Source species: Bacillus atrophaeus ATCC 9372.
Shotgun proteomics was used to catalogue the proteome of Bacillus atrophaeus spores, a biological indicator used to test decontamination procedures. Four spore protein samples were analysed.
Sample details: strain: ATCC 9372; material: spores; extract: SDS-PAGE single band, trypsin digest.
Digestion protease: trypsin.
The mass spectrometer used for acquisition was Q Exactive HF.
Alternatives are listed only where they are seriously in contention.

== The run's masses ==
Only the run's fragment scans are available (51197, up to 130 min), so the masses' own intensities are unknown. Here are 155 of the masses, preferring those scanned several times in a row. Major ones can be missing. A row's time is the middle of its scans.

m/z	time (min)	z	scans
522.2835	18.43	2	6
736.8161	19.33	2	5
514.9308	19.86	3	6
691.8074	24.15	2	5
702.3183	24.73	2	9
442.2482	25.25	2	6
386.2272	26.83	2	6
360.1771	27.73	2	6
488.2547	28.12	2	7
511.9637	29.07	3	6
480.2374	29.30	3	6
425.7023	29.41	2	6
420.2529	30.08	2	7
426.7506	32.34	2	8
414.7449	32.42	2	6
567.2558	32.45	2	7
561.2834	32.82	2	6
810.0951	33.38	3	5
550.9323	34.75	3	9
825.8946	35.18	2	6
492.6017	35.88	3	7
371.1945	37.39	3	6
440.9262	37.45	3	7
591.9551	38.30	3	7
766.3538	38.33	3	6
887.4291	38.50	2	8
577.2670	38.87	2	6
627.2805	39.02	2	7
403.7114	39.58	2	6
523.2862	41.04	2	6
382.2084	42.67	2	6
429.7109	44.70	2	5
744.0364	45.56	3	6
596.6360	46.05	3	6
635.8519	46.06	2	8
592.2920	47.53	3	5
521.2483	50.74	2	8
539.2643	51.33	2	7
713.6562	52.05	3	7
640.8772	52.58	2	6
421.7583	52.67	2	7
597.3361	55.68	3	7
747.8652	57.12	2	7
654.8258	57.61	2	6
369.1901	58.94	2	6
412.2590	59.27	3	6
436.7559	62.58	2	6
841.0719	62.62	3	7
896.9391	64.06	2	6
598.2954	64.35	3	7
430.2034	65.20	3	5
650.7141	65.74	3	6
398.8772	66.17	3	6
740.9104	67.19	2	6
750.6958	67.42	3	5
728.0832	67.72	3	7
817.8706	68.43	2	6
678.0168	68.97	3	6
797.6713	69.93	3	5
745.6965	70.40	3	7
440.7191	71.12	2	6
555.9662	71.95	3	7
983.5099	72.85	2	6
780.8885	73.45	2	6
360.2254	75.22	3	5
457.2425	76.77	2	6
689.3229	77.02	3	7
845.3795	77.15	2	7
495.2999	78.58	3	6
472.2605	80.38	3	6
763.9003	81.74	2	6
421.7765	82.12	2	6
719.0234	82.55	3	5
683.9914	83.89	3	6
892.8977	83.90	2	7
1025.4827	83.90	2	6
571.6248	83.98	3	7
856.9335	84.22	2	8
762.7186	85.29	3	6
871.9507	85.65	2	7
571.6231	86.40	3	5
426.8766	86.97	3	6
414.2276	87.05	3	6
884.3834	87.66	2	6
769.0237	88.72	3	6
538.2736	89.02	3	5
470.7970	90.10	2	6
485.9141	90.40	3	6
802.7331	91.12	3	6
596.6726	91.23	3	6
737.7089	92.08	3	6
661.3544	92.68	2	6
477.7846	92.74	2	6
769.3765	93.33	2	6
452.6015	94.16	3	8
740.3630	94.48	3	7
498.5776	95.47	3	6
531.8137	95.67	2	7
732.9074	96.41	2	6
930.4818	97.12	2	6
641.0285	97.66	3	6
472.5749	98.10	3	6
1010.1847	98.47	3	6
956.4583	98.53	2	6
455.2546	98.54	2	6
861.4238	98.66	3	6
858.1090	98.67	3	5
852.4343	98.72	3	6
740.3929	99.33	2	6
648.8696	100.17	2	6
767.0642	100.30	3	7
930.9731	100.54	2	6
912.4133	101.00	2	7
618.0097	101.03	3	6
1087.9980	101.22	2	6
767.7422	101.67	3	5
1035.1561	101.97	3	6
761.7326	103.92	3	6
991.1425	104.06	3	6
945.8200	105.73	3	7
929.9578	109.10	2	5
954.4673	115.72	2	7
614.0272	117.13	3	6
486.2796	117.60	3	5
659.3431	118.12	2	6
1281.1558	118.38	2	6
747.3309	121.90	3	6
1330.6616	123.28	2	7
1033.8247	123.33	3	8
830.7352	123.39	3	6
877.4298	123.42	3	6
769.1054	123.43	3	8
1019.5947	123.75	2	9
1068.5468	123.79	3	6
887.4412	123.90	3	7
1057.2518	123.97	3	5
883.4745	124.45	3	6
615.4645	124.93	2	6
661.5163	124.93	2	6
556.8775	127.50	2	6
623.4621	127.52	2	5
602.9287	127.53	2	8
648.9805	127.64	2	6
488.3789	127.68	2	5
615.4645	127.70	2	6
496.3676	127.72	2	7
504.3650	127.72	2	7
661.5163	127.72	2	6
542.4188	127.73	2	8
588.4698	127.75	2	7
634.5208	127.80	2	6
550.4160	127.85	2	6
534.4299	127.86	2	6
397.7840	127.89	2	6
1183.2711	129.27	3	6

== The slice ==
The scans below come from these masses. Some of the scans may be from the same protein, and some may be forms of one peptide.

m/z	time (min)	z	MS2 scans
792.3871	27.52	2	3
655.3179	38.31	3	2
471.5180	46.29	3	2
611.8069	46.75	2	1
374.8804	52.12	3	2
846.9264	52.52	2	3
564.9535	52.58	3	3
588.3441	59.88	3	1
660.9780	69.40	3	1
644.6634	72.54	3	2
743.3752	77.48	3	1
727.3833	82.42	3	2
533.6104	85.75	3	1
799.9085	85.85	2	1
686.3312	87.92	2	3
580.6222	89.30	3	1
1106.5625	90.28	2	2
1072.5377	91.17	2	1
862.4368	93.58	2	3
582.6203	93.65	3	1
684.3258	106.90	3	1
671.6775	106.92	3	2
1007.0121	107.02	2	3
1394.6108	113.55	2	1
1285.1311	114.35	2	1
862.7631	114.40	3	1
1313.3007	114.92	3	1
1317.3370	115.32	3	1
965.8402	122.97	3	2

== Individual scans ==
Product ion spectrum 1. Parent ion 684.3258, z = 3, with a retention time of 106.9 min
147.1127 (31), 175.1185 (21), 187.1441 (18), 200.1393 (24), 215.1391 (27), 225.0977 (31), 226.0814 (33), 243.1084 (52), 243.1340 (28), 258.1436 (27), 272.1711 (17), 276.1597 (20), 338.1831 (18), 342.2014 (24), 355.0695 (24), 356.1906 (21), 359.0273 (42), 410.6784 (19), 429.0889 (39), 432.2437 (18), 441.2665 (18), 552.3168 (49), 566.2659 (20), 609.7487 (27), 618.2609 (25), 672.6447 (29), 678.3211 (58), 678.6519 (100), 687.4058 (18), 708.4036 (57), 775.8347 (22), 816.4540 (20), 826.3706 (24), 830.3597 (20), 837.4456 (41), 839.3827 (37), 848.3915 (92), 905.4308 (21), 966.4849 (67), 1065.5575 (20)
What it could be:
  QNLPTIDQTADEALAGVEK, carrying a calcium ion in place of two protons (+37.947 Da) at an undetermined site: possible
Assignments: 678.6519 precursor-NH3+++, 848.3915 y(16)++, 678.3211 precursor-H2O+++, 243.1084 b(2), 839.3827 y(16)-H2O++, 226.0814 b(2)-NH3, 225.0977 b(2)-H2O, 147.1127 y(1), 215.1391 internal TI, 258.1436 y(2)-H2O, 356.1906 b(3), 816.4540 y(8), 276.1597 y(2), 187.1441 internal TI-CO, 687.4058 y(7), 338.1831 b(3)-H2O, 432.2437 y(4)

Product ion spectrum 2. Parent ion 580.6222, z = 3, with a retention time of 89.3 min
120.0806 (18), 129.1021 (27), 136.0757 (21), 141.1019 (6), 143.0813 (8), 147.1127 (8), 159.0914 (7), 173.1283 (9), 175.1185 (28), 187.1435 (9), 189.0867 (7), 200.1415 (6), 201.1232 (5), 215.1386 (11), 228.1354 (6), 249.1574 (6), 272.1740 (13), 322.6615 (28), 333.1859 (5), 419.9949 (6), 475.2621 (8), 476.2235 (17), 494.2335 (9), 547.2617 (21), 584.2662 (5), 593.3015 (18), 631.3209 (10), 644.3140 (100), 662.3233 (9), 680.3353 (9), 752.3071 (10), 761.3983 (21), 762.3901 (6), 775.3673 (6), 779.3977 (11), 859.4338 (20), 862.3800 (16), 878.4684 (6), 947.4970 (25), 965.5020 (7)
What it could be:
  ENIHVSVVSMPAWDR: confident
Assignments: 644.3140 y(5), 322.6615 y(5)++, 175.1185 y(1), 947.4970 b(9)-H2O, 547.2617 y(4), 761.3983 b(7)-H2O, 593.3015 b(5), 476.2235 y(3), 862.3800 y(7), 779.3977 b(7), 494.2335 b(4), 680.3353 b(6), 662.3233 b(6)-H2O, 159.0914 W immonium, 965.5020 b(9), 878.4684 b(8), 228.1354 internal NI

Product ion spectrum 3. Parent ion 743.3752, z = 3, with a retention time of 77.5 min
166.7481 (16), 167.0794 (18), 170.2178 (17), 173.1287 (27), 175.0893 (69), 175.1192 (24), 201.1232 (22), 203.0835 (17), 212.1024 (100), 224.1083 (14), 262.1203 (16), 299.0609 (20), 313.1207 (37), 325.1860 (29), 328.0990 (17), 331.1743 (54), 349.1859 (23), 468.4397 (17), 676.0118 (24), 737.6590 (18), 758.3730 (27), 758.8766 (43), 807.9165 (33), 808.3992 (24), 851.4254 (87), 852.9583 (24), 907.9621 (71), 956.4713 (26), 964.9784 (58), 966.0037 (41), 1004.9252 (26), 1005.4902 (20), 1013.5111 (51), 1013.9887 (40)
What it could be:
  AMPNLSVIRPADGNETAAAW[Oxidation]K: possible
Assignments: 212.1024 internal PN, 851.4254 y(16)++, 907.9621 y(17)++, 175.0893 a(2), 964.9784 y(18)++, 331.1743 y(2)-H2O, 1013.5111 y(19)++, 758.8766 y(14)++ M+1, 807.9165 y(15)++, 325.1860 internal PNL, 758.3730 y(14)++, 173.1287 internal LS-CO, 956.4713 y(18)-NH3++, 676.0118 y(19)+++, 349.1859 y(2), 201.1232 internal LS, 203.0835 b(2)

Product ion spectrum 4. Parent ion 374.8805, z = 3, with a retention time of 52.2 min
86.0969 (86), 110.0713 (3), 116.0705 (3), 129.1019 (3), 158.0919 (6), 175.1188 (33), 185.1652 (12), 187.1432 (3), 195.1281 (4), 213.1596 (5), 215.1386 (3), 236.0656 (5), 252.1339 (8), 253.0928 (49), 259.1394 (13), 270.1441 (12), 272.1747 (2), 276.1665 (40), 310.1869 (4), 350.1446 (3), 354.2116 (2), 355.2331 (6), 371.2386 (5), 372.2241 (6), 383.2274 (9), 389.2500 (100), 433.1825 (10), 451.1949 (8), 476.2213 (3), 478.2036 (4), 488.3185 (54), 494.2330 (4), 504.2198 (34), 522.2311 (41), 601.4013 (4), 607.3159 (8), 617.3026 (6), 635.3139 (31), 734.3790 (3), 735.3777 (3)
What it could be:
  DHPTALVLTR: confident
Assignments: 389.2500 y(3), 86.0969 L/I immonium, 488.3185 y(4), 253.0928 b(2), 522.2311 b(5), 276.1665 y(2), 504.2198 b(5)-H2O, 175.1188 y(1), 635.3139 b(6), 259.1394 y(2)-NH3, 185.1652 internal LV-CO, 270.1441 internal PTA, 433.1825 b(4)-H2O, 383.2274 internal PTAL, 607.3159 a(6), 252.1339 internal PTA-H2O, 451.1949 b(4), 617.3026 b(6)-H2O, 372.2241 y(3)-NH3, 158.0919 y(1)-NH3, 213.1596 internal LV, 371.2386 y(3)-H2O, 195.1281 y(3)++, 601.4013 y(5), 494.2330 a(5), 215.1386 internal LT, 350.1446 b(3), 734.3790 b(7), 187.1432 internal LT-CO, 110.0713 H immonium

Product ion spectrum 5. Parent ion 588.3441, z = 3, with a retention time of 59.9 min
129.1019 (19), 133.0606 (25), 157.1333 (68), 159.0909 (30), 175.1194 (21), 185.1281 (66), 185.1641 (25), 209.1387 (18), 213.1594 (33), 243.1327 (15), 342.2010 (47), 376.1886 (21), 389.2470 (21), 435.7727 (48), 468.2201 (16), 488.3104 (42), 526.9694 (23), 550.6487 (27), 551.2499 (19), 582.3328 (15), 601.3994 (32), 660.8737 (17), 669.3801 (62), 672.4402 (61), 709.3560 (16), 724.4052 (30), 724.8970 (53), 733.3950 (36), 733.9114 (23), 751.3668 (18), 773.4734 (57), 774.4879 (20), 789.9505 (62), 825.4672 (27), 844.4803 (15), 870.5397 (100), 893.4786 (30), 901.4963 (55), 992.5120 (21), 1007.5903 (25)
Compared with scan 4, the neutral mass is about 640.39 Da heavier. Recurring here: scan 4's y(1), y(3), y(4) and y(5). Shifted by that mass: scan 4's b(2) to 893.4786 (b(8) here).
What it could be:
  LALQSKDHPTALVLTR: confident
Assignments: 870.5397 y(8), 157.1333 a(2), 185.1281 b(2), 669.3801 y(12)++, 789.9505 y(14)++, 672.4402 y(6), 773.4734 y(7), 724.8970 y(13)-NH3++, 435.7727 y(8)++, 488.3104 y(4), 213.1594 internal LV, 601.3994 y(5), 724.4052 y(13)-H2O++, 893.4786 b(8), 825.4672 y(15)++, 550.6487 y(15)+++, 185.1641 internal LV-CO, 1007.5903 y(9), 526.9694 y(14)+++, 389.2470 y(3), 175.1194 y(1), 660.8737 y(12)-NH3++, 468.2201 internal SKDH, 582.3328 precursor-H2O+++
Probable co-eluting peptide: HVGQEVTIGAWVANKR, 3+, precursor 588.99. Ions: 751.3668 b(7), 844.4803 y(7), 901.4963 y(8), 992.5120 b(10)

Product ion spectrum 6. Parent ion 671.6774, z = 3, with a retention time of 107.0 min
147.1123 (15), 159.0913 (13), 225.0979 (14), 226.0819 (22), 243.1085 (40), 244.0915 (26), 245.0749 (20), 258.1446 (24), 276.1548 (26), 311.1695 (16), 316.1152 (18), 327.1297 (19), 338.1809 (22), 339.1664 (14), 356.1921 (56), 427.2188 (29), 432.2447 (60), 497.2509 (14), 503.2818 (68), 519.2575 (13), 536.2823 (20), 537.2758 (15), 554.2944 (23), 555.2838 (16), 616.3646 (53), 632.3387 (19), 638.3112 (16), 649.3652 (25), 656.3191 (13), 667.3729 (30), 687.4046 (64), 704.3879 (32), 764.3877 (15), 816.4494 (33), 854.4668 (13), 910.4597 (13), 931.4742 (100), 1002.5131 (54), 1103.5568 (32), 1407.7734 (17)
What it could be:
  QNLPTIDQTADEALAGVEK: confident
Assignments: 931.4742 y(9), 503.2818 y(5), 687.4046 y(7), 432.2447 y(4), 356.1921 b(3), 1002.5131 y(10), 616.3646 y(6), 243.1085 b(2), 816.4494 y(8), 1103.5568 y(11), 667.3729 b(6), 427.2188 internal PTID, 276.1548 y(2), 244.0915 internal DQ, 649.3652 b(6)-H2O, 258.1446 y(2)-H2O, 554.2944 b(5), 338.1809 b(3)-H2O, 226.0819 b(2)-NH3, 245.0749 internal DE, 536.2823 b(5)-H2O, 316.1152 internal ADE, 147.1123 y(1), 764.3877 b(7)-H2O, 225.0979 b(2)-H2O, 339.1664 b(3)-NH3, 910.4597 b(8)

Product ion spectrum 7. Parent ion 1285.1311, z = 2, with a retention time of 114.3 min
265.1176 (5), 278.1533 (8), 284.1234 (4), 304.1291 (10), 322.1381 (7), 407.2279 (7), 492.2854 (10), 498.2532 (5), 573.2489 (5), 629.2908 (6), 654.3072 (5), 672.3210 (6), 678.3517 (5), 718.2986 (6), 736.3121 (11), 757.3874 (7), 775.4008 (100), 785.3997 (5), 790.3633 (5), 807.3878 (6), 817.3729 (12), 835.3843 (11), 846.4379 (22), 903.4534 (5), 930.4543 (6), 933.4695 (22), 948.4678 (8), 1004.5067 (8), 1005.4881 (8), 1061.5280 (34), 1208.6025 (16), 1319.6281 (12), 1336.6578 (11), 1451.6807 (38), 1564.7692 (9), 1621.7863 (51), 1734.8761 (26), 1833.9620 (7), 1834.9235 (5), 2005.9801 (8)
What it could be:
  YTGLEGDVLGIDQFGASAPGETIMK: confident
Assignments: 775.4008 y(7), 1621.7863 y(16), 1451.6807 y(14), 1061.5280 y(11), 1734.8761 y(17), 933.4695 y(9), 846.4379 y(8), 1208.6025 y(12), 817.3729 b(8)-H2O, 1319.6281 y(13)-NH3, 736.3121 b(7), 835.3843 b(8), 1336.6578 y(13), 492.2854 y(4), 304.1291 b(3)-H2O, 1564.7692 y(15), 1005.4881 b(10), 948.4678 b(9), 278.1533 y(2), 1004.5067 y(10), 2005.9801 y(20), 322.1381 b(3), 757.3874 y(7)-H2O, 718.2986 b(7)-H2O, 930.4543 b(9)-H2O, 807.3878 a(8), 265.1176 b(2), 678.3517 y(6), 498.2532 internal PGETI, 284.1234 internal PGE

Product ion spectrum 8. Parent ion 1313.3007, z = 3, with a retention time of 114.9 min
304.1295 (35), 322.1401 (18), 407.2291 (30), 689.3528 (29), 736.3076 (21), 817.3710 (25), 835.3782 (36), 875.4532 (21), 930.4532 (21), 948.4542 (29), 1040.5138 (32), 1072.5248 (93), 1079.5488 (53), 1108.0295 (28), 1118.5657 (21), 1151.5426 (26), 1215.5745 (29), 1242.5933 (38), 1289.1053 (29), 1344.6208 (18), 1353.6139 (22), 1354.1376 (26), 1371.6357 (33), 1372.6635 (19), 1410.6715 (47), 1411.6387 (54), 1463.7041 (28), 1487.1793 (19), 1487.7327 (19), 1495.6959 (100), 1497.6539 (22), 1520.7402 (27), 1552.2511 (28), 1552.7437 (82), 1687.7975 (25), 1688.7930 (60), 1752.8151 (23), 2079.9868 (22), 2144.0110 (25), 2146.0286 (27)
Against scan 7, this peptide measures about 1368.63 Da heavier. The peaks in common include that scan's b(3), b(7), b(8) and b(9). Shifted by that mass: that scan's y(7) to 2144.0110 (y(19) here).
What it could be:
  YTGLEGDVLGIDQFGASAPGETIM[Oxidation]KEYGFSVSNVVDR: probable
Assignments: 1495.6959 y(28)++, 1072.5248 y(19)++, 1552.7437 y(29)++ M+1, 1079.5488 y(10), 1242.5933 y(11), 835.3782 b(8), 304.1295 b(3)-H2O, 1371.6357 y(12), 1040.5138 y(19)-CH4SO++, 1215.5745 y(23)++, 948.4542 b(9), 689.3528 y(6), 1289.1053 y(24)++, 1552.2511 y(29)++, 1463.7041 y(28)-CH4SO++, 1108.0295 y(20)++, 1151.5426 y(21)++, 817.3710 b(8)-H2O, 1687.7975 y(32)++, 2144.0110 y(19), 1353.6139 y(12)-H2O, 875.4532 y(8), 736.3076 b(7), 1118.5657 b(11), 930.4532 b(9)-H2O, 1487.1793 y(28)-NH3++, 1344.6208 b(13)-NH3, 322.1401 b(3)

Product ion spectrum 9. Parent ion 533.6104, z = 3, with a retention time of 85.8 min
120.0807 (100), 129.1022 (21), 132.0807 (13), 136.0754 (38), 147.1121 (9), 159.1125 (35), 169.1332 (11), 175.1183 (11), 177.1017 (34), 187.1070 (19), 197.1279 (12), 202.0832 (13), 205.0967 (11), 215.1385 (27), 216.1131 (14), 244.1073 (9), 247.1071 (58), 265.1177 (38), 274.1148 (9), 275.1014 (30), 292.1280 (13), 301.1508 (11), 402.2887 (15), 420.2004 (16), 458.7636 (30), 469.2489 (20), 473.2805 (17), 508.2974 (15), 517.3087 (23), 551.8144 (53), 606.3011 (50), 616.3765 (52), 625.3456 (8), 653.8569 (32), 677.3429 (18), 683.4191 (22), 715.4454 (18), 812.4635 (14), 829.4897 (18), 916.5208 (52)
What it could be:
  EYGFSVSNVVDRVK: confident
Assignments: 120.0807 F immonium, 551.8144 y(10)++, 916.5208 y(8), 616.3765 y(5), 265.1177 a(2), 136.0754 Y immonium, 159.1125 internal SV-CO, 177.1017 internal GF-CO, 653.8569 y(12)++, 275.1014 b(2)-H2O, 458.7636 y(8)++, 517.3087 y(4), 129.1022 y(1)-H2O, 187.1070 internal SV, 715.4454 y(6), 829.4897 y(7), 508.2974 y(9)++, 812.4635 y(7)-NH3, 202.0832 internal SN, 292.1280 internal GFS, 205.0967 internal GF, 301.1508 internal VSN, 147.1121 y(1), 625.3456 y(11)++

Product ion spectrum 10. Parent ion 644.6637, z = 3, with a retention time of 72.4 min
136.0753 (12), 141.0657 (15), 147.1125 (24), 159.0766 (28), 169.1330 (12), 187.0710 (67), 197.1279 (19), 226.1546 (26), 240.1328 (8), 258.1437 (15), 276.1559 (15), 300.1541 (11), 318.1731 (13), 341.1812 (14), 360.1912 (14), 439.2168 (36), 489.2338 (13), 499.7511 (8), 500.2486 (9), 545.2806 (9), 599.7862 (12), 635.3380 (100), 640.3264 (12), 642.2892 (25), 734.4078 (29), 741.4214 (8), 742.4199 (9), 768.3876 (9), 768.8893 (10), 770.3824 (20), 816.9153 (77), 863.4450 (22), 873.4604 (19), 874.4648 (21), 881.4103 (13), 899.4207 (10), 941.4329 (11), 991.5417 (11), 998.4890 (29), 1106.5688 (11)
What it could be:
  GELPKDWDKEVPVYEK: confident
Assignments: 635.3380 y(5), 816.9153 y(13)++, 187.0710 b(2), 439.2168 y(3), 734.4078 y(6), 159.0766 a(2), 226.1546 internal PK, 642.2892 internal PKDWD, 147.1125 y(1), 863.4450 y(7), 770.3824 internal PKDWDK, 873.4604 y(14)++, 197.1279 internal VP, 276.1559 y(2), 258.1437 y(2)-H2O, 360.1912 internal PVY, 341.1812 internal PKD, 318.1731 y(5)++, 489.2338 internal PVYE, 640.3264 b(6), 599.7862 b(10)++, 169.1330 internal VP-CO, 136.0753 Y immonium, 300.1541 b(3), 991.5417 y(8), 1106.5688 y(9), 941.4329 b(8), 768.8893 y(12)++ M+1, 545.2806 y(9)-NH3++, 768.3876 y(12)++

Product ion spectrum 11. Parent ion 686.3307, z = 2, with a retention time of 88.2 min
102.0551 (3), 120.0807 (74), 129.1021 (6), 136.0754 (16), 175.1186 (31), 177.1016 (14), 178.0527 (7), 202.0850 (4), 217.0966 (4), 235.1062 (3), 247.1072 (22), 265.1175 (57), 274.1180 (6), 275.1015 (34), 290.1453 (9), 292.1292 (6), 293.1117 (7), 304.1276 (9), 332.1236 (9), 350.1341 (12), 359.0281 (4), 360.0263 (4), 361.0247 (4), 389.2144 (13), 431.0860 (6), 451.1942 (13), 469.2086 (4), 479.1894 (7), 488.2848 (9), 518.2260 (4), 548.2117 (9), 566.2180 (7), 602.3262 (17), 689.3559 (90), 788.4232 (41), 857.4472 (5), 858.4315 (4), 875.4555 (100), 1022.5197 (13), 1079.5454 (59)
Relative to scan 9, the neutral mass is about 227.16 Da lighter. Shifted by that mass: that scan's y(4) to 290.1453 (y(2) here), y(5) to 389.2144 (y(3) here), y(6) to 488.2848 (y(4) here), y(7) to 602.3262 (y(5) here), y(8) to 689.3559 (y(6) here).
What it could be:
  EYGFSVSNVVDR: confident
Assignments: 875.4555 y(8), 689.3559 y(6), 120.0807 F immonium, 1079.5454 y(10), 265.1175 a(2), 788.4232 y(7), 275.1015 b(2)-H2O, 175.1186 y(1), 602.3262 y(5), 136.0754 Y immonium, 389.2144 y(3), 1022.5197 y(9), 350.1341 b(3), 332.1236 b(3)-H2O, 488.2848 y(4), 290.1453 y(2), 293.1117 b(2), 566.2180 b(5)-H2O, 479.1894 b(4)-H2O, 274.1180 internal GFS-H2O, 292.1292 internal GFS, 857.4472 y(8)-H2O, 217.0966 internal FS-H2O, 858.4315 y(8)-NH3, 235.1062 internal FS, 102.0551 a(1)

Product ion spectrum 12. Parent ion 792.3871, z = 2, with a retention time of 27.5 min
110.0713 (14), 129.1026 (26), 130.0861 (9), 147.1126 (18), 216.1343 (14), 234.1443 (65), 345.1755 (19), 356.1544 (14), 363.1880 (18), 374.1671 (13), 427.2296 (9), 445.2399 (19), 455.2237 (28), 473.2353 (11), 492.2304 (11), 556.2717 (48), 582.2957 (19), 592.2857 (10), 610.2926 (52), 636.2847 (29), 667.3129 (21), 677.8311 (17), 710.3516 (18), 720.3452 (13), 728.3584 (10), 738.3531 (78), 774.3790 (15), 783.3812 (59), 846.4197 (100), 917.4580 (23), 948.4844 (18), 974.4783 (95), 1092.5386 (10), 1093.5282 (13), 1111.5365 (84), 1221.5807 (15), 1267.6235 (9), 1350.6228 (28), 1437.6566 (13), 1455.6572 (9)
What it could be:
  AGTSGVHGAPLGSEESK: confident
Assignments: 846.4197 y(8), 974.4783 y(10), 1111.5365 y(11), 738.3531 b(9), 234.1443 y(2), 783.3812 precursor-H2O++, 610.2926 b(7), 556.2717 y(11)++, 636.2847 y(6), 455.2237 b(6)-H2O, 1350.6228 b(15), 129.1026 y(1)-H2O, 917.4580 y(9), 667.3129 b(8), 345.1755 y(3)-H2O, 582.2957 a(7), 445.2399 a(6), 363.1880 y(3), 948.4844 b(11), 147.1126 y(1), 677.8311 y(14)++, 1221.5807 b(14), 216.1343 y(2)-H2O, 110.0713 H immonium, 356.1544 b(5)-H2O, 1093.5282 y(11)-H2O, 720.3452 b(9)-H2O, 1437.6566 b(16), 374.1671 b(5), 492.2304 y(4), 473.2353 b(6), 728.3584 y(15)++, 592.2857 b(7)-H2O, 1092.5386 b(13), 1267.6235 y(13), 130.0861 y(1)-NH3

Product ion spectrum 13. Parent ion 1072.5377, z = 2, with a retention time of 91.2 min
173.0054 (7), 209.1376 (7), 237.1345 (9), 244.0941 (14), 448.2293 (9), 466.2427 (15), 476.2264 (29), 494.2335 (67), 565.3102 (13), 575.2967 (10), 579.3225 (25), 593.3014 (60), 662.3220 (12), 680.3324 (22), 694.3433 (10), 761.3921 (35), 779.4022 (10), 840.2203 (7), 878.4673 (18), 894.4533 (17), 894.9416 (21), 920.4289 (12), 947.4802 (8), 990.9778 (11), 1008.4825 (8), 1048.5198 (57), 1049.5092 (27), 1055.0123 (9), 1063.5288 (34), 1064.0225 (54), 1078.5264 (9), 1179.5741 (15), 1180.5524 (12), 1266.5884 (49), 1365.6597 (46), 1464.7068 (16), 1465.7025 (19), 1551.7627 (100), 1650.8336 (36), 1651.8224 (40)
Compared with scan 2, this peptide measures about 404.22 Da heavier. Recurring here: that scan's b(4), b(5), b(6), b(7) and b(8). Moved by the same mass: scan 2's y(1) to 579.3225 (y(4) here), y(5) to 1048.5198 (y(8) here), y(7) to 1266.5884 (y(10) here).
What it could be:
  ENIHVSVVSMPAWDRFEK: confident
Assignments: 1551.7627 y(13), 494.2335 b(4), 593.3014 b(5), 1048.5198 y(8), 1064.0225 precursor-NH3++, 1266.5884 y(10), 1365.6597 y(11), 1650.8336 y(14), 761.3921 b(7)-H2O, 1063.5288 precursor-H2O++, 476.2264 b(4)-H2O, 579.3225 y(4), 680.3324 b(6), 1465.7025 y(12) M+1, 878.4673 b(8), 894.4533 y(15)++, 1464.7068 y(12), 1179.5741 y(9), 466.2427 a(4), 244.0941 b(2), 565.3102 a(5), 662.3220 b(6)-H2O, 990.9778 b(17)-NH3++, 779.4022 b(7), 575.2967 b(5)-H2O, 694.3433 y(5), 237.1345 internal HV, 1078.5264 b(10)-H2O, 947.4802 b(9)-H2O, 209.1376 internal HV-CO

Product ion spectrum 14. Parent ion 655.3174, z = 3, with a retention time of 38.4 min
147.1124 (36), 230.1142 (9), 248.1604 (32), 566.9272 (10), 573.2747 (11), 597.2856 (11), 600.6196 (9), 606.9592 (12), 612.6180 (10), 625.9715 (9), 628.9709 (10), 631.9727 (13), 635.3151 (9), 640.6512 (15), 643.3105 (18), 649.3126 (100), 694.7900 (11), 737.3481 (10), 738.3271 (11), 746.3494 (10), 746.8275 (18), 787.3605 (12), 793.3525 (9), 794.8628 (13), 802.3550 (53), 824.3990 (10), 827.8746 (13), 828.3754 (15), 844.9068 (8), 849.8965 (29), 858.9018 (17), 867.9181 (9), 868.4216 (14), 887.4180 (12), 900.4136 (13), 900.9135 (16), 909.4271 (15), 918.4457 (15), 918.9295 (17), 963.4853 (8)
What it could be:
  AGTSGVHGAPLGSEESKLTK with a calcium ion in place of two protons (+37.947 Da) (unlocalised): possible
Assignments: 649.3126 y(12)++, 802.3550 b(17)++, 147.1124 y(1), 248.1604 y(2), 849.8965 b(18)-H2O++, 858.9018 b(18)++, 900.9135 b(19)-NH3++, 918.4457 y(18)++, 909.4271 b(19)++, 868.4216 y(17)++ M+1, 900.4136 b(19)-H2O++, 694.7900 b(15)++, 737.3481 y(14)-H2O++, 746.3494 y(14)++, 824.3990 y(16)++, 230.1142 b(3), 867.9181 y(17)++, 793.3525 b(17)-H2O++

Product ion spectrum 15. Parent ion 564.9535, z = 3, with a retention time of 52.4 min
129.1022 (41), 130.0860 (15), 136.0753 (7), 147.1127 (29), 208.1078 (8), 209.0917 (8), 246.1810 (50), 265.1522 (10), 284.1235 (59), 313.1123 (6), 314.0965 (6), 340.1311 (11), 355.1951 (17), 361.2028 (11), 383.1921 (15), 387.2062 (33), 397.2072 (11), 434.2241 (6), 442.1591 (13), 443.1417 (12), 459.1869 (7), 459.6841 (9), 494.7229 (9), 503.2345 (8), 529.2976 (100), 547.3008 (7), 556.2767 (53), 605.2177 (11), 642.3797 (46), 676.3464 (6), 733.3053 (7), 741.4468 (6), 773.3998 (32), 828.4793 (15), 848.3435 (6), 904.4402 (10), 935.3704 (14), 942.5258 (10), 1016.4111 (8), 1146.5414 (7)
What it could be:
  QSDEYKNSVLPADVK: confident
Assignments: 529.2976 y(5), 284.1235 internal PAD, 246.1810 y(2), 642.3797 y(6), 129.1022 y(1)-H2O, 147.1127 y(1), 383.1921 internal PADV, 828.4793 y(8), 130.0860 y(1)-NH3, 935.3704 b(8)-NH3, 442.1591 b(4)-H2O, 443.1417 b(4)-NH3, 397.2072 internal LPAD, 361.2028 y(3), 605.2177 b(5)-H2O, 942.5258 y(9), 265.1522 y(5)++, 136.0753 Y immonium, 1146.5414 b(10)-H2O, 733.3053 b(6)-H2O, 848.3435 b(7)-NH3, 314.0965 b(3)-NH3, 741.4468 y(7), 313.1123 b(3)-H2O
Probable co-eluting peptide: QPMPELTGEK, 2+, precursor 565.28. Ions: 434.2241 y(4), 676.3464 y(6), 773.3998 y(7), 904.4402 y(8)

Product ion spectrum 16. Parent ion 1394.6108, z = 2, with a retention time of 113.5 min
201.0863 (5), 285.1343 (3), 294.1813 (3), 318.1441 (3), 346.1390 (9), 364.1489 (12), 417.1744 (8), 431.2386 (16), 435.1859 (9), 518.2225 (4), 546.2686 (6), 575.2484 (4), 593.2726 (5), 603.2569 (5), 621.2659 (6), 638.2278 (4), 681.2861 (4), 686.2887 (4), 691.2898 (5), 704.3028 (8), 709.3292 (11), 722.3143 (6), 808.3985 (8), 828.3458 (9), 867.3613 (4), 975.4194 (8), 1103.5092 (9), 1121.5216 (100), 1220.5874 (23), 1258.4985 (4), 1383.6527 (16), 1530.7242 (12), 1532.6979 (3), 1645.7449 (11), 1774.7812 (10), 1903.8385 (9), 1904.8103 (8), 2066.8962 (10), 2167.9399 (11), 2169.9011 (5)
What it could be:
  EAYAWTYEEDFYVPSEVYDHFK: confident
Assignments: 1121.5216 y(9), 1220.5874 y(10), 1383.6527 y(11), 431.2386 y(3), 364.1489 b(3), 1530.7242 y(12), 1645.7449 y(13), 2167.9399 y(17), 709.3292 y(5), 2066.8962 y(16), 1774.7812 y(14), 346.1390 b(3)-H2O, 435.1859 b(4), 1103.5092 y(9)-H2O, 1903.8385 y(15), 704.3028 b(6)-H2O, 808.3985 y(6), 417.1744 b(4)-H2O, 722.3143 b(6), 621.2659 b(5), 546.2686 y(4), 691.2898 internal PSEVYD, 603.2569 b(5)-H2O, 201.0863 b(2), 593.2726 a(5), 867.3613 b(7)-H2O, 1258.4985 b(10), 294.1813 y(2), 285.1343 internal HF

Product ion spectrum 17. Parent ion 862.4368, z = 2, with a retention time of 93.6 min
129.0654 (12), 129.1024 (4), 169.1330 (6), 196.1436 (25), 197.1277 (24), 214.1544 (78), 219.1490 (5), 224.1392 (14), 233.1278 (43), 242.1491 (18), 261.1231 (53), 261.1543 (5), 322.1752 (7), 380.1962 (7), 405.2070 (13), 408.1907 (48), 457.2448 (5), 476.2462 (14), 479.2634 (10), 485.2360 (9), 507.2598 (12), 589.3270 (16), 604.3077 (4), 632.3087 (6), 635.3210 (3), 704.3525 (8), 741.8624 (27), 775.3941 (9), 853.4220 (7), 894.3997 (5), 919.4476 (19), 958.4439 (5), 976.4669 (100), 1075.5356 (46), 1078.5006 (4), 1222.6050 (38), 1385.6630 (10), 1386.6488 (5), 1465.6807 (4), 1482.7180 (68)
What it could be:
  QIPYFVGGSADLAGSNK: confident
Assignments: 976.4669 y(11), 214.1544 a(2), 1482.7180 y(15), 261.1231 internal PY, 408.1907 internal PYF, 1075.5356 y(12), 233.1278 internal PY-CO, 1222.6050 y(13), 741.8624 y(15)++, 919.4476 y(10), 242.1491 b(2), 589.3270 y(6), 476.2462 y(5), 224.1392 b(2)-H2O, 405.2070 y(4), 129.0654 internal AG, 507.2598 internal PYFV, 1385.6630 y(14), 485.2360 b(4)-NH3, 775.3941 y(8), 704.3525 y(7), 322.1752 b(3)-NH3, 853.4220 precursor-H2O++, 632.3087 b(5)-NH3, 958.4439 y(11)-H2O, 261.1543 y(2), 129.1024 y(1)-H2O, 1465.6807 y(15)-NH3

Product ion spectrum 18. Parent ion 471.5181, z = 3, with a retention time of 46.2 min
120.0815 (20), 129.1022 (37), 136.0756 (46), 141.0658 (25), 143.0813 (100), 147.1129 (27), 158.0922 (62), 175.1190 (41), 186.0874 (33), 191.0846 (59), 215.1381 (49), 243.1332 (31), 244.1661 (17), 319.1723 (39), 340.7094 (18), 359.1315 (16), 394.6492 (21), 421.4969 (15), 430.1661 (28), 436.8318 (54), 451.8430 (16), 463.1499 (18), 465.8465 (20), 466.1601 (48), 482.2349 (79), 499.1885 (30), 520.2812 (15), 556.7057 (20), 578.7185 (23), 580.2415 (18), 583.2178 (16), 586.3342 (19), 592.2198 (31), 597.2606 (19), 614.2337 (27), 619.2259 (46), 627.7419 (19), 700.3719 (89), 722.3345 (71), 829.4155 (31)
What it could be:
  NAADYTAADYSGR + a calcium ion in place of two protons (+37.947 Da) (site open): probable
Assignments: 482.2349 y(4), 158.0922 a(2), 136.0756 Y immonium, 175.1190 y(1), 319.1723 y(3), 186.0874 b(2), 614.2337 y(11)++, 578.7185 y(10)++, 465.8465 precursor-NH3+++, 597.2606 y(5), 580.2415 y(5)-NH3

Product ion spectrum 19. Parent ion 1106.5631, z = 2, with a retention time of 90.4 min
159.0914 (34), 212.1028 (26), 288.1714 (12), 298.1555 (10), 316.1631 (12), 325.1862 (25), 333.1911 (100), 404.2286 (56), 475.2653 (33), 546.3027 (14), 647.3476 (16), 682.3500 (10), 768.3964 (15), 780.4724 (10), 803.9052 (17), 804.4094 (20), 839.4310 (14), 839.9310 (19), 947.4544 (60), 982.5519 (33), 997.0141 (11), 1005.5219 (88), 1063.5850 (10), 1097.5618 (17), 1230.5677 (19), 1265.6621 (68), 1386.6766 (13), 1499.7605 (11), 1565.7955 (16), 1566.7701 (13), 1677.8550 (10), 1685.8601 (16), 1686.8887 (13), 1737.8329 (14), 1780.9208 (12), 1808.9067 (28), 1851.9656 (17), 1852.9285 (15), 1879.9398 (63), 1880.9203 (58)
What it could be:
  AMPNLSVIRPADGNETAAAWK: confident
Assignments: 333.1911 y(2), 1005.5219 y(19)++, 1265.6621 b(12), 1879.9398 b(19), 947.4544 y(9), 404.2286 y(3), 159.0914 W immonium, 982.5519 b(9), 475.2653 y(4), 1808.9067 b(18), 212.1028 internal PN, 325.1862 internal PNL, 1230.5677 y(12), 1097.5618 precursor-H2O++, 647.3476 y(6), 1685.8601 y(16), 1565.7955 b(15), 546.3027 y(5), 1737.8329 b(17), 1386.6766 y(13), 1780.9208 y(17)-H2O, 316.1631 y(2)-NH3, 1499.7605 y(14), 997.0141 y(19)-NH3++

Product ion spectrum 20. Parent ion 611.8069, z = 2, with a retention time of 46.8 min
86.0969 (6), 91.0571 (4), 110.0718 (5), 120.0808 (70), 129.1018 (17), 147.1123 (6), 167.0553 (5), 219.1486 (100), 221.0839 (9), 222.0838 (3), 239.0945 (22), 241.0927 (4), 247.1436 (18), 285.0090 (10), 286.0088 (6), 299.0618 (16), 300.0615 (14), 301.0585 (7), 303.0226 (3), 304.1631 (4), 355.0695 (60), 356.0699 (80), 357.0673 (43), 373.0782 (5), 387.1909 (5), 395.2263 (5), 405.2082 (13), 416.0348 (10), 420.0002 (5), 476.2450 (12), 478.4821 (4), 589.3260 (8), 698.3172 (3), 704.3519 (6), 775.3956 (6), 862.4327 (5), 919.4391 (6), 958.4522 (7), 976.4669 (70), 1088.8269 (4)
Relative to scan 17, the neutral mass is about 501.26 Da lighter. Recurring here: scan 17's y(4), y(5), y(6), y(7), y(8), y(10) and y(11).
What it could be:
  FVGGSADLAGSNK: confident
Assignments: 219.1486 a(2), 976.4669 y(11), 120.0808 F immonium, 247.1436 b(2), 129.1018 y(1)-H2O, 405.2082 y(4), 476.2450 y(5), 589.3260 y(6), 958.4522 y(11)-H2O, 147.1123 y(1), 919.4391 y(10), 704.3519 y(7), 86.0969 L/I immonium, 775.3956 y(8), 862.4327 y(9), 387.1909 y(4)-H2O, 304.1631 b(3)

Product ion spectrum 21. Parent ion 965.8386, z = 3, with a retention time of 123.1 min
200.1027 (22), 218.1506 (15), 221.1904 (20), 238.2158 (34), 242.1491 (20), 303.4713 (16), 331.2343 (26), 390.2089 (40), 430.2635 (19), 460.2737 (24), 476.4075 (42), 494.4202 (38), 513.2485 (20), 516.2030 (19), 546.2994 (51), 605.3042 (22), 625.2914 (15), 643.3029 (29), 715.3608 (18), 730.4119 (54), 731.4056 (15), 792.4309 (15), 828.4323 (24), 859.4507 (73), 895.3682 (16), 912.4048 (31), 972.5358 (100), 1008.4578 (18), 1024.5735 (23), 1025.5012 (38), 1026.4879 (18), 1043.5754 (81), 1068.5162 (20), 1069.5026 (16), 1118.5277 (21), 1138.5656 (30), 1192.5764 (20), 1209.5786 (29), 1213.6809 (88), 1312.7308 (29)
What it could be:
  AQNDSPDALLLATGSEVGLAIEAQAELAK: confident
Assignments: 972.5358 y(9), 1213.6809 y(12), 1043.5754 y(10), 859.4507 y(8), 730.4119 y(7), 1025.5012 b(10), 912.4048 b(9), 1138.5656 b(11), 1312.7308 y(13), 331.2343 y(3), 460.2737 y(4), 200.1027 b(2), 1192.5764 b(12)-NH3, 242.1491 internal GLA, 516.2030 b(5), 1008.4578 b(10)-NH3, 895.3682 b(9)-NH3, 218.1506 y(2)

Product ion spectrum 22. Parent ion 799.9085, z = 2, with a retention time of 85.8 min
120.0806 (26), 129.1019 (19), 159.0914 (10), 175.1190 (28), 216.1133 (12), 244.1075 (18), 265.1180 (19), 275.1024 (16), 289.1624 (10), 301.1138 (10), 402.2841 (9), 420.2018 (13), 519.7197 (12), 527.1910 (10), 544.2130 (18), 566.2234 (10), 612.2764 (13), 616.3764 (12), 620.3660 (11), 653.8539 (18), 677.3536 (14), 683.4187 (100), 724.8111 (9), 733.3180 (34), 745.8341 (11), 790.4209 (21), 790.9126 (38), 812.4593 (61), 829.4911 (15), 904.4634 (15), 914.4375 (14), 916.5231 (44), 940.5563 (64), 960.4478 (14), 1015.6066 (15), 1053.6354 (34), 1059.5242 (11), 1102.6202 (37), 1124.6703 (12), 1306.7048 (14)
Same neutral mass as scan 9, in a different charge state and at about the same time. The peaks in common include that scan's y(5), y(7), y(8) and y(12)++.
What it could be:
  EYGFSVSNVVDRVK: probable
Assignments: 812.4593 y(7)-NH3, 916.5231 y(8), 790.9126 precursor-H2O++, 1102.6202 y(10), 120.0806 F immonium, 265.1180 a(2), 129.1019 y(1)-H2O, 653.8539 y(12)++, 275.1024 b(2)-H2O, 1015.6066 y(9), 829.4911 y(7), 1306.7048 y(12), 616.3764 y(5), 566.2234 b(5)-H2O, 402.2841 y(3)
Probable co-eluting peptide: GWDNALKEPLAINR, 2+, precursor 798.93. Ions: 175.1190 y(1), 244.1075 b(2), 289.1624 y(2), 544.2130 b(5), 683.4187 y(6), 914.4375 b(8), 940.5563 y(8), 1053.6354 y(9)

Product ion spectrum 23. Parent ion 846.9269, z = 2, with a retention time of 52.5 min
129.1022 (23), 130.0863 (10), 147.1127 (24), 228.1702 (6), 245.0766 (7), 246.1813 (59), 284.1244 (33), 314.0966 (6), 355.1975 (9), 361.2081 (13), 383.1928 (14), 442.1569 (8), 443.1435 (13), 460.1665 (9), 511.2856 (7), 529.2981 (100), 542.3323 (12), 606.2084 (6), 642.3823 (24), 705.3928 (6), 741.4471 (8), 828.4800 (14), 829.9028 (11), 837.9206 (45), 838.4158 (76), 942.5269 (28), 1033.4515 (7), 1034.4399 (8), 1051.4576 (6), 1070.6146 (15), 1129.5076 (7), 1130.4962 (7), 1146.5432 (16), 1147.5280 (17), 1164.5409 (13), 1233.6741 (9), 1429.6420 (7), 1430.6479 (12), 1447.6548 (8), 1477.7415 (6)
Same neutral mass as scan 15, at another charge and at about the same time. The peaks in common include scan 15's y(1), y(2), y(3), y(5), y(6), y(7), y(8) and y(9).
What it could be:
  QSDEYKNSVLPADVK: confident
Assignments: 529.2981 y(5), 838.4158 precursor-NH3++, 246.1813 y(2), 837.9206 precursor-H2O++, 284.1244 internal PAD, 942.5269 y(9), 147.1127 y(1), 642.3823 y(6), 129.1022 y(1)-H2O, 1147.5280 b(10)-NH3, 1146.5432 b(10)-H2O, 1070.6146 y(10), 828.4800 y(8), 383.1928 internal PADV, 361.2081 y(3), 443.1435 b(4)-NH3, 1164.5409 b(10), 1430.6479 b(13)-NH3, 130.0863 y(1)-NH3, 460.1665 b(4), 1233.6741 y(11), 741.4471 y(7), 442.1569 b(4)-H2O, 1034.4399 b(9)-NH3, 1447.6548 b(13), 1429.6420 b(13)-H2O, 511.2856 y(5)-H2O, 245.0766 internal DE, 1033.4515 b(9)-H2O, 1051.4576 b(9), 314.0966 b(3)-NH3, 228.1702 y(2)-H2O, 1477.7415 y(13), 606.2084 b(5)-NH3

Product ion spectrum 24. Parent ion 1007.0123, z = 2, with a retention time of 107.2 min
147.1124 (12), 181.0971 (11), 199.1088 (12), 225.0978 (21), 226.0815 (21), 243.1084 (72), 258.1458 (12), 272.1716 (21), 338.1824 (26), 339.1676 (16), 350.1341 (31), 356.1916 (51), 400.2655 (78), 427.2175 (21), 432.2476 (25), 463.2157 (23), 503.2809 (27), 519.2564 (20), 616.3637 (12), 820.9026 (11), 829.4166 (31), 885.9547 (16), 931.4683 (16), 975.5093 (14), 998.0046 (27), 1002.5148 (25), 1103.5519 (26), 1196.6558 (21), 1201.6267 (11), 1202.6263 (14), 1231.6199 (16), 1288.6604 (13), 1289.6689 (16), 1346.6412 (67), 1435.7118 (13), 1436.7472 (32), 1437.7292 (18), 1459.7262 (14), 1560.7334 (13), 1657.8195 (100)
Same neutral mass as scan 6, at another charge and at about the same time. The peaks in common include scan 6's b(3), y(1), y(4), y(5), y(6), y(9), y(10) and y(11).
What it could be:
  QNLPTIDQTADEALAGVEK: confident
Assignments: 1657.8195 y(16), 243.1084 b(2), 1346.6412 y(13), 356.1916 b(3), 829.4166 y(16)++, 503.2809 y(5), 998.0046 precursor-H2O++, 338.1824 b(3)-H2O, 1103.5519 y(11), 1002.5148 y(10), 432.2476 y(4), 427.2175 internal PTID, 225.0978 b(2)-H2O, 226.0815 b(2)-NH3, 339.1676 b(3)-NH3, 931.4683 y(9), 1231.6199 y(12), 885.9547 y(17)++, 1459.7262 y(14), 616.3637 y(6), 258.1458 y(2)-H2O, 147.1124 y(1), 199.1088 internal PT, 820.9026 y(16)-NH3++, 181.0971 internal PT-H2O

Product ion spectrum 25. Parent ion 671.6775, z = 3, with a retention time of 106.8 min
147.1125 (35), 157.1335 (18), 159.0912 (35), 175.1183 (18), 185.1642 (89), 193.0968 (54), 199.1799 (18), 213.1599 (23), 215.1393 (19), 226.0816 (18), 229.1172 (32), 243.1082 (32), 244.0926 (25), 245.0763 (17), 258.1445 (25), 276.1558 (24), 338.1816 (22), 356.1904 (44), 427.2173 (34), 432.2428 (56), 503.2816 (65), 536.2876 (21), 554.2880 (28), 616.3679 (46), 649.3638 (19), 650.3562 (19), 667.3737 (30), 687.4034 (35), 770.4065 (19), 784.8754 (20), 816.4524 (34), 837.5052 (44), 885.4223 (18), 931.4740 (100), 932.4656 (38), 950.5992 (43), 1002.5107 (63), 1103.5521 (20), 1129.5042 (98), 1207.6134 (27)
Same precursor as scan 6 and at about the same time. The peaks in common include that scan's y(4), y(5), y(6), y(7), y(8), y(9), y(10) and y(11).
What it could be:
  QNLPTIDQTADEALAGVEK: confident
Assignments: 931.4740 y(9), 503.2816 y(5), 1002.5107 y(10), 432.2428 y(4), 616.3679 y(6), 356.1904 b(3), 687.4034 y(7), 147.1125 y(1), 816.4524 y(8), 427.2173 internal PTID, 243.1082 b(2), 229.1172 internal ID, 667.3737 b(6), 554.2880 b(5), 244.0926 internal DQ, 258.1445 y(2)-H2O, 276.1558 y(2), 338.1816 b(3)-H2O, 536.2876 b(5)-H2O, 1103.5521 y(11), 215.1393 internal TI, 649.3638 b(6)-H2O, 650.3562 b(6)-NH3, 226.0816 b(2)-NH3, 245.0763 internal DE

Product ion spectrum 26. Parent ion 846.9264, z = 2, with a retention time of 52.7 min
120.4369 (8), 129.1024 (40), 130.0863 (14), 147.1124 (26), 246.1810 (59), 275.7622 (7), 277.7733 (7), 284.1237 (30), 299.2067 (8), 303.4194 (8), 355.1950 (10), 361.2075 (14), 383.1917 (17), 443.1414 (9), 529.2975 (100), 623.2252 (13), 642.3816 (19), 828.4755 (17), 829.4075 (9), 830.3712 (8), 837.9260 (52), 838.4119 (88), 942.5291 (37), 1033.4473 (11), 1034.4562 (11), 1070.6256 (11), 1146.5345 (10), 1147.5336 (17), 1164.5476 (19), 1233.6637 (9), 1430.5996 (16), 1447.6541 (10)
The same neutral mass as scan 15, in a different charge state and at about the same time. Shared peaks include that scan's y(1), y(2), y(3), y(5), y(6), y(8) and y(9).
What it could be:
  QSDEYKNSVLPADVK: confident
Assignments: 529.2975 y(5), 838.4119 precursor-NH3++, 246.1810 y(2), 837.9260 precursor-H2O++, 129.1024 y(1)-H2O, 942.5291 y(9), 284.1237 internal PAD, 147.1124 y(1), 642.3816 y(6), 1164.5476 b(10), 383.1917 internal PADV, 828.4755 y(8), 1147.5336 b(10)-NH3, 361.2075 y(3), 130.0863 y(1)-NH3, 623.2252 b(5), 1034.4562 b(9)-NH3, 1070.6256 y(10), 1033.4473 b(9)-H2O, 1146.5345 b(10)-H2O, 1447.6541 b(13), 443.1414 b(4)-NH3, 1233.6637 y(11)

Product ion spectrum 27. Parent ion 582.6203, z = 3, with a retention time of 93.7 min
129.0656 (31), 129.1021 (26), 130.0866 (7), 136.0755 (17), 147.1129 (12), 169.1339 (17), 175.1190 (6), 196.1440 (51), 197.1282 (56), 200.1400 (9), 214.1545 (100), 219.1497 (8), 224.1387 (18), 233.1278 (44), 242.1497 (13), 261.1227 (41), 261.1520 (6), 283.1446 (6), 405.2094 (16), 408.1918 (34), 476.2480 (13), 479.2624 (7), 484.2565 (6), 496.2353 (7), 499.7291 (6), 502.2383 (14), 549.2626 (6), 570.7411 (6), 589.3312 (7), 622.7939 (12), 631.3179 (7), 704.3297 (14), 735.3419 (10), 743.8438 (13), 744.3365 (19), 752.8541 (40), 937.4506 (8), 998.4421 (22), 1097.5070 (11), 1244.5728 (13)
Compared with scan 17, this peptide measures about 21.98 Da heavier. Shared peaks include that scan's b(2), y(2), y(4), y(5) and y(6). Shifted by that mass, divided by the ion's charge: scan 17's y(11) to 998.4421, y(12) to 1097.5070, y(13) to 1244.5728, y(15)++ to 752.8541.
What it could be:
  QIPYFVGGSADLAGSNK, carrying a sodium ion in place of a proton (+21.982 Da) at an undetermined site: probable
Assignments: 214.1545 a(2), 233.1278 internal PY-CO, 261.1227 internal PY, 752.8541 y(15)++, 408.1918 internal PYF, 129.0656 internal AG, 129.1021 y(1)-H2O, 998.4421 y(11), 744.3365 y(15)-NH3++, 224.1387 b(2)-H2O, 136.0755 Y immonium, 405.2094 y(4), 502.2383 y(15)+++, 704.3297 y(14)++, 242.1497 b(2), 1244.5728 y(13), 476.2480 y(5), 743.8438 y(15)-H2O++, 147.1129 y(1), 622.7939 y(13)++, 1097.5070 y(12), 631.3179 b(5)-H2O, 130.0866 y(1)-NH3, 589.3312 y(6), 499.7291 y(11)++, 484.2565 b(4)-H2O, 549.2626 y(12)++, 261.1520 y(2)

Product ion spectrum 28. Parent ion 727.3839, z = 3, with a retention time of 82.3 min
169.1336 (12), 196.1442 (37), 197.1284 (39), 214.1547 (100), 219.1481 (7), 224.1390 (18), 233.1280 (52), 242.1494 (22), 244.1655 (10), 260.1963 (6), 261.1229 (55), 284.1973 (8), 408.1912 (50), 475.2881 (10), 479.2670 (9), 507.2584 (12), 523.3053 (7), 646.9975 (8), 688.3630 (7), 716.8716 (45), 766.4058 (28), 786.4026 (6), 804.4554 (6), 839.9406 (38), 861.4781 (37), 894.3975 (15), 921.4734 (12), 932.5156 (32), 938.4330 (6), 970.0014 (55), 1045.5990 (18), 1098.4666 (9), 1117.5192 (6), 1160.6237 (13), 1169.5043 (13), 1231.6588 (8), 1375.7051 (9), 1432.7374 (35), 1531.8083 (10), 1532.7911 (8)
Relative to scan 17, the neutral mass is about 456.27 Da heavier. Recurring here: scan 17's b(2). Moved by the same mass: scan 17's y(4) to 861.4781 (y(8) here), y(5) to 932.5156 (y(9) here), y(6) to 1045.5990 (y(10) here), y(7) to 1160.6237 (y(11) here), y(8) to 1231.6588 (y(12) here).
What it could be:
  QIPYFVGGSADLAGSNKTNIK: confident
Assignments: 214.1547 a(2), 261.1229 internal PY, 970.0014 y(19)++, 233.1280 internal PY-CO, 408.1912 internal PYF, 716.8716 y(15)++, 839.9406 y(17)++, 861.4781 y(8), 1432.7374 y(15), 932.5156 y(9), 766.4058 y(16)++, 242.1494 b(2), 224.1390 b(2)-H2O, 1045.5990 y(10), 1160.6237 y(11), 507.2584 internal PYFV, 921.4734 y(18)++, 1531.8083 y(16), 475.2881 y(4), 1375.7051 y(14), 1231.6588 y(12), 646.9975 y(19)+++, 523.3053 y(10)++, 688.3630 y(14)++, 260.1963 y(2), 804.4554 y(7)

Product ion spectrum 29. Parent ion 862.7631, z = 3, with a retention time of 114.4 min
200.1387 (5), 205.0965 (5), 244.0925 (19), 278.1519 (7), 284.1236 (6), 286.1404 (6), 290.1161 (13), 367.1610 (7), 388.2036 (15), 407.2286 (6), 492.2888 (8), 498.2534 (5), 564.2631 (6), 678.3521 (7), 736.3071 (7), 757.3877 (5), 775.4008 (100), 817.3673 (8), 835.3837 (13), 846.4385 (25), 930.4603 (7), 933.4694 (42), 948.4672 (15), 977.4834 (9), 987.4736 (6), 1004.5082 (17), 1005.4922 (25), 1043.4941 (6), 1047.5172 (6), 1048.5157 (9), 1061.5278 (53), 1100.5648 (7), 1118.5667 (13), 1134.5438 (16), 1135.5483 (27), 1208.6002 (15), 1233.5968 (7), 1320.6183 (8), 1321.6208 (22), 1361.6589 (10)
What it could be:
  YTGLEGDVLGIDQFGASAP[Oxidation]GETIMK as its M+1 isotope: likely
  YTGLEGDVLGIDQFGASAPGETIM[Oxidation]K as its M+1 isotope: unlikely
The site of the modification is ambiguous.
Assignments (best match): 1005.4922 b(10), 948.4672 b(9), 1118.5667 b(11), 835.3837 b(8), 1361.6589 b(13), 492.2888 y(4), 817.3673 b(8)-H2O, 930.4603 b(9)-H2O, 1233.5968 b(12), 278.1519 y(2), 736.3071 b(7), 678.3521 y(6), 1100.5648 b(11)-H2O, 987.4736 b(10)-H2O, 564.2631 b(5), 286.1404 internal GID

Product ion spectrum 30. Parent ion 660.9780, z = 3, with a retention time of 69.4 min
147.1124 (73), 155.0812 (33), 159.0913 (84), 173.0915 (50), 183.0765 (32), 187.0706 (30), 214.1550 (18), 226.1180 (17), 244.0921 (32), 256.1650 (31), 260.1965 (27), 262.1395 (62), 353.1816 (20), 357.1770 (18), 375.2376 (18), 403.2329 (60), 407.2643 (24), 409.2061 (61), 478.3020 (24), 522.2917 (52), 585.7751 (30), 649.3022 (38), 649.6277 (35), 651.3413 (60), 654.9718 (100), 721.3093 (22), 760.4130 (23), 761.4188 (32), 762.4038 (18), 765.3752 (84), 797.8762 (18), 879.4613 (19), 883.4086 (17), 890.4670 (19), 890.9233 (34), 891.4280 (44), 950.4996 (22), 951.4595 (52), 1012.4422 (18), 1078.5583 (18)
What it could be:
  EAGEKKEEEWNELFDK: confident
Assignments: 654.9718 precursor-H2O+++, 159.0913 W immonium, 765.3752 y(6), 147.1124 y(1), 262.1395 y(2), 409.2061 y(3), 651.3413 y(5), 951.4595 y(7), 522.2917 y(4), 173.0915 a(2), 891.4280 y(14)++ M+1, 890.9233 y(14)++, 183.0765 b(2)-H2O, 244.0921 internal NE, 187.0706 internal GE, 721.3093 b(12)-H2O++, 1012.4422 b(9)-H2O, 357.1770 internal NEL, 883.4086 b(8)-H2O

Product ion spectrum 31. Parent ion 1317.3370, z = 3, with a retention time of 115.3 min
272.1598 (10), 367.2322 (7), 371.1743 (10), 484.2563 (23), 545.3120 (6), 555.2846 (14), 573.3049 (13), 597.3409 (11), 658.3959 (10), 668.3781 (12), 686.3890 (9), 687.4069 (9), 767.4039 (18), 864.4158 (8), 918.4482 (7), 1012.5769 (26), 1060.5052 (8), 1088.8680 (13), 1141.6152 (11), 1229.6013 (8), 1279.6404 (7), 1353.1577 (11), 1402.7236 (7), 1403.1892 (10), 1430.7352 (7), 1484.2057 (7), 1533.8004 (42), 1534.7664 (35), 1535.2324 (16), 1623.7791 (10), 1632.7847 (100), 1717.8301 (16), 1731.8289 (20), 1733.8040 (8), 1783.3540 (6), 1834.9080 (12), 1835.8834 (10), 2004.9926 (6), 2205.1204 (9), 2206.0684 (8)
What it could be:
  LASLMGLPVTYVFTHDSIAVGEDGPTHEPVEQLASLR: probable
Assignments: 1632.7847 y(30)++, 1533.8004 y(14), 1534.7664 y(28)++, 1012.5769 y(9), 767.4039 y(14)++, 573.3049 b(6), 668.3781 b(7)-H2O, 1834.9080 y(17), 1141.6152 y(10), 1353.1577 y(25)++, 272.1598 b(3), 658.3959 a(7), 1623.7791 y(30)-H2O++, 2205.1204 y(21), 686.3890 b(7), 687.4069 y(6), 1402.7236 y(26)++, 367.2322 b(4)-H2O, 1279.6404 y(24)++, 1484.2057 y(27)++, 1783.3540 y(33)++, 2004.9926 y(19), 545.3120 a(6)

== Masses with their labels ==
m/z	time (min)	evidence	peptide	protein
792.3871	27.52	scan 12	AGTSGVHGAPLGSEESK	Transketolase (A0ABM5LWU4)
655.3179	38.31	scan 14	AGTSGVHGAPLGSEESKLTK plus a calcium ion in place of two protons (+37.947 Da), site not determined (only a guess)	Transketolase (A0ABM5LWU4), if the peptide is right
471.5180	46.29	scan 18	NAADYTAADYSGR with a calcium ion in place of two protons (+37.947 Da); the site is not settled	Transketolase (A0ABM5LWU4)
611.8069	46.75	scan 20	FVGGSADLAGSNK	Transketolase (A0ABM5LWU4)
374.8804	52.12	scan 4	DHPTALVLTR	Transketolase (A0ABM5LWU4)
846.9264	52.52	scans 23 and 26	QSDEYKNSVLPADVK	Transketolase (A0ABM5LWU4)
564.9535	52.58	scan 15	QSDEYKNSVLPADVK	Transketolase (A0ABM5LWU4)
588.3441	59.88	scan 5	LALQSKDHPTALVLTR	Transketolase (A0ABM5LWU4)
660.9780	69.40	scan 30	EAGEKKEEEWNELFDK	Transketolase (A0ABM5LWU4)
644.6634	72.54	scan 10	GELPKDWDKEVPVYEK	Transketolase (A0ABM5LWU4)
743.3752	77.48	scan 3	AMPNLSVIRPADGNETAAAW[Oxidation]K (only a guess)	Transketolase (A0ABM5LWU4), if the peptide is right
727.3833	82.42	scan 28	QIPYFVGGSADLAGSNKTNIK	Transketolase (A0ABM5LWU4)
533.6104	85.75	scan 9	EYGFSVSNVVDRVK	Transketolase (A0ABM5LWU4)
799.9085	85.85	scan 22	EYGFSVSNVVDRVK	Transketolase (A0ABM5LWU4)
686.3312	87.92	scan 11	EYGFSVSNVVDR	Transketolase (A0ABM5LWU4)
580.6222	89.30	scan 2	ENIHVSVVSMPAWDR	Transketolase (A0ABM5LWU4)
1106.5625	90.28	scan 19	AMPNLSVIRPADGNETAAAWK	Transketolase (A0ABM5LWU4)
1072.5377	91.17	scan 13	ENIHVSVVSMPAWDRFEK	Transketolase (A0ABM5LWU4)
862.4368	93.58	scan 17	QIPYFVGGSADLAGSNK	Transketolase (A0ABM5LWU4)
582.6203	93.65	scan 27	QIPYFVGGSADLAGSNK with a sodium ion in place of a proton (+21.982 Da); the site is not settled	Transketolase (A0ABM5LWU4)
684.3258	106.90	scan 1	QNLPTIDQTADEALAGVEK with a calcium ion in place of two protons (+37.947 Da); the site is not settled (only a guess)	Transketolase (A0ABM5LWU4), if the peptide is right
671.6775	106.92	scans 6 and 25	QNLPTIDQTADEALAGVEK	Transketolase (A0ABM5LWU4)
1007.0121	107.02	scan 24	QNLPTIDQTADEALAGVEK	Transketolase (A0ABM5LWU4)
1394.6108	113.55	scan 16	EAYAWTYEEDFYVPSEVYDHFK	Transketolase (A0ABM5LWU4)
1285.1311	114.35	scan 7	YTGLEGDVLGIDQFGASAPGETIMK	Transketolase (A0ABM5LWU4)
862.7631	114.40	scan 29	YTGLEGDVLGIDQFGASAP[Oxidation]GETIMK as its M+1 isotope (site uncertain)	Transketolase (A0ABM5LWU4)
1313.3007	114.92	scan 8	YTGLEGDVLGIDQFGASAPGETIM[Oxidation]KEYGFSVSNVVDR	Transketolase (A0ABM5LWU4)
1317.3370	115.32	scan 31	LASLMGLPVTYVFTHDSIAVGEDGPTHEPVEQLASLR	Transketolase (A0ABM5LWU4)
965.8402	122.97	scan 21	AQNDSPDALLLATGSEVGLAIEAQAELAK	Transketolase (A0ABM5LWU4)

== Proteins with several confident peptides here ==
- Scans 2, 4, 5, 6, 7, 8, 9, 10, 11, 12, 13, 15, 16, 17, 18, 19, 20, 21, 22, 23, 24, 25, 26, 27, 28, 29, 30 and 31: 21 peptides of Transketolase (BATR1942_06975, A0ABM5LWU4). These scans cover residues 256-272, 276-297, 302-317, 335-350, 370-403, 447-539, 547-608 and 624-662 of its 667 residues. Scans 1, 3 and 14 may belong here too.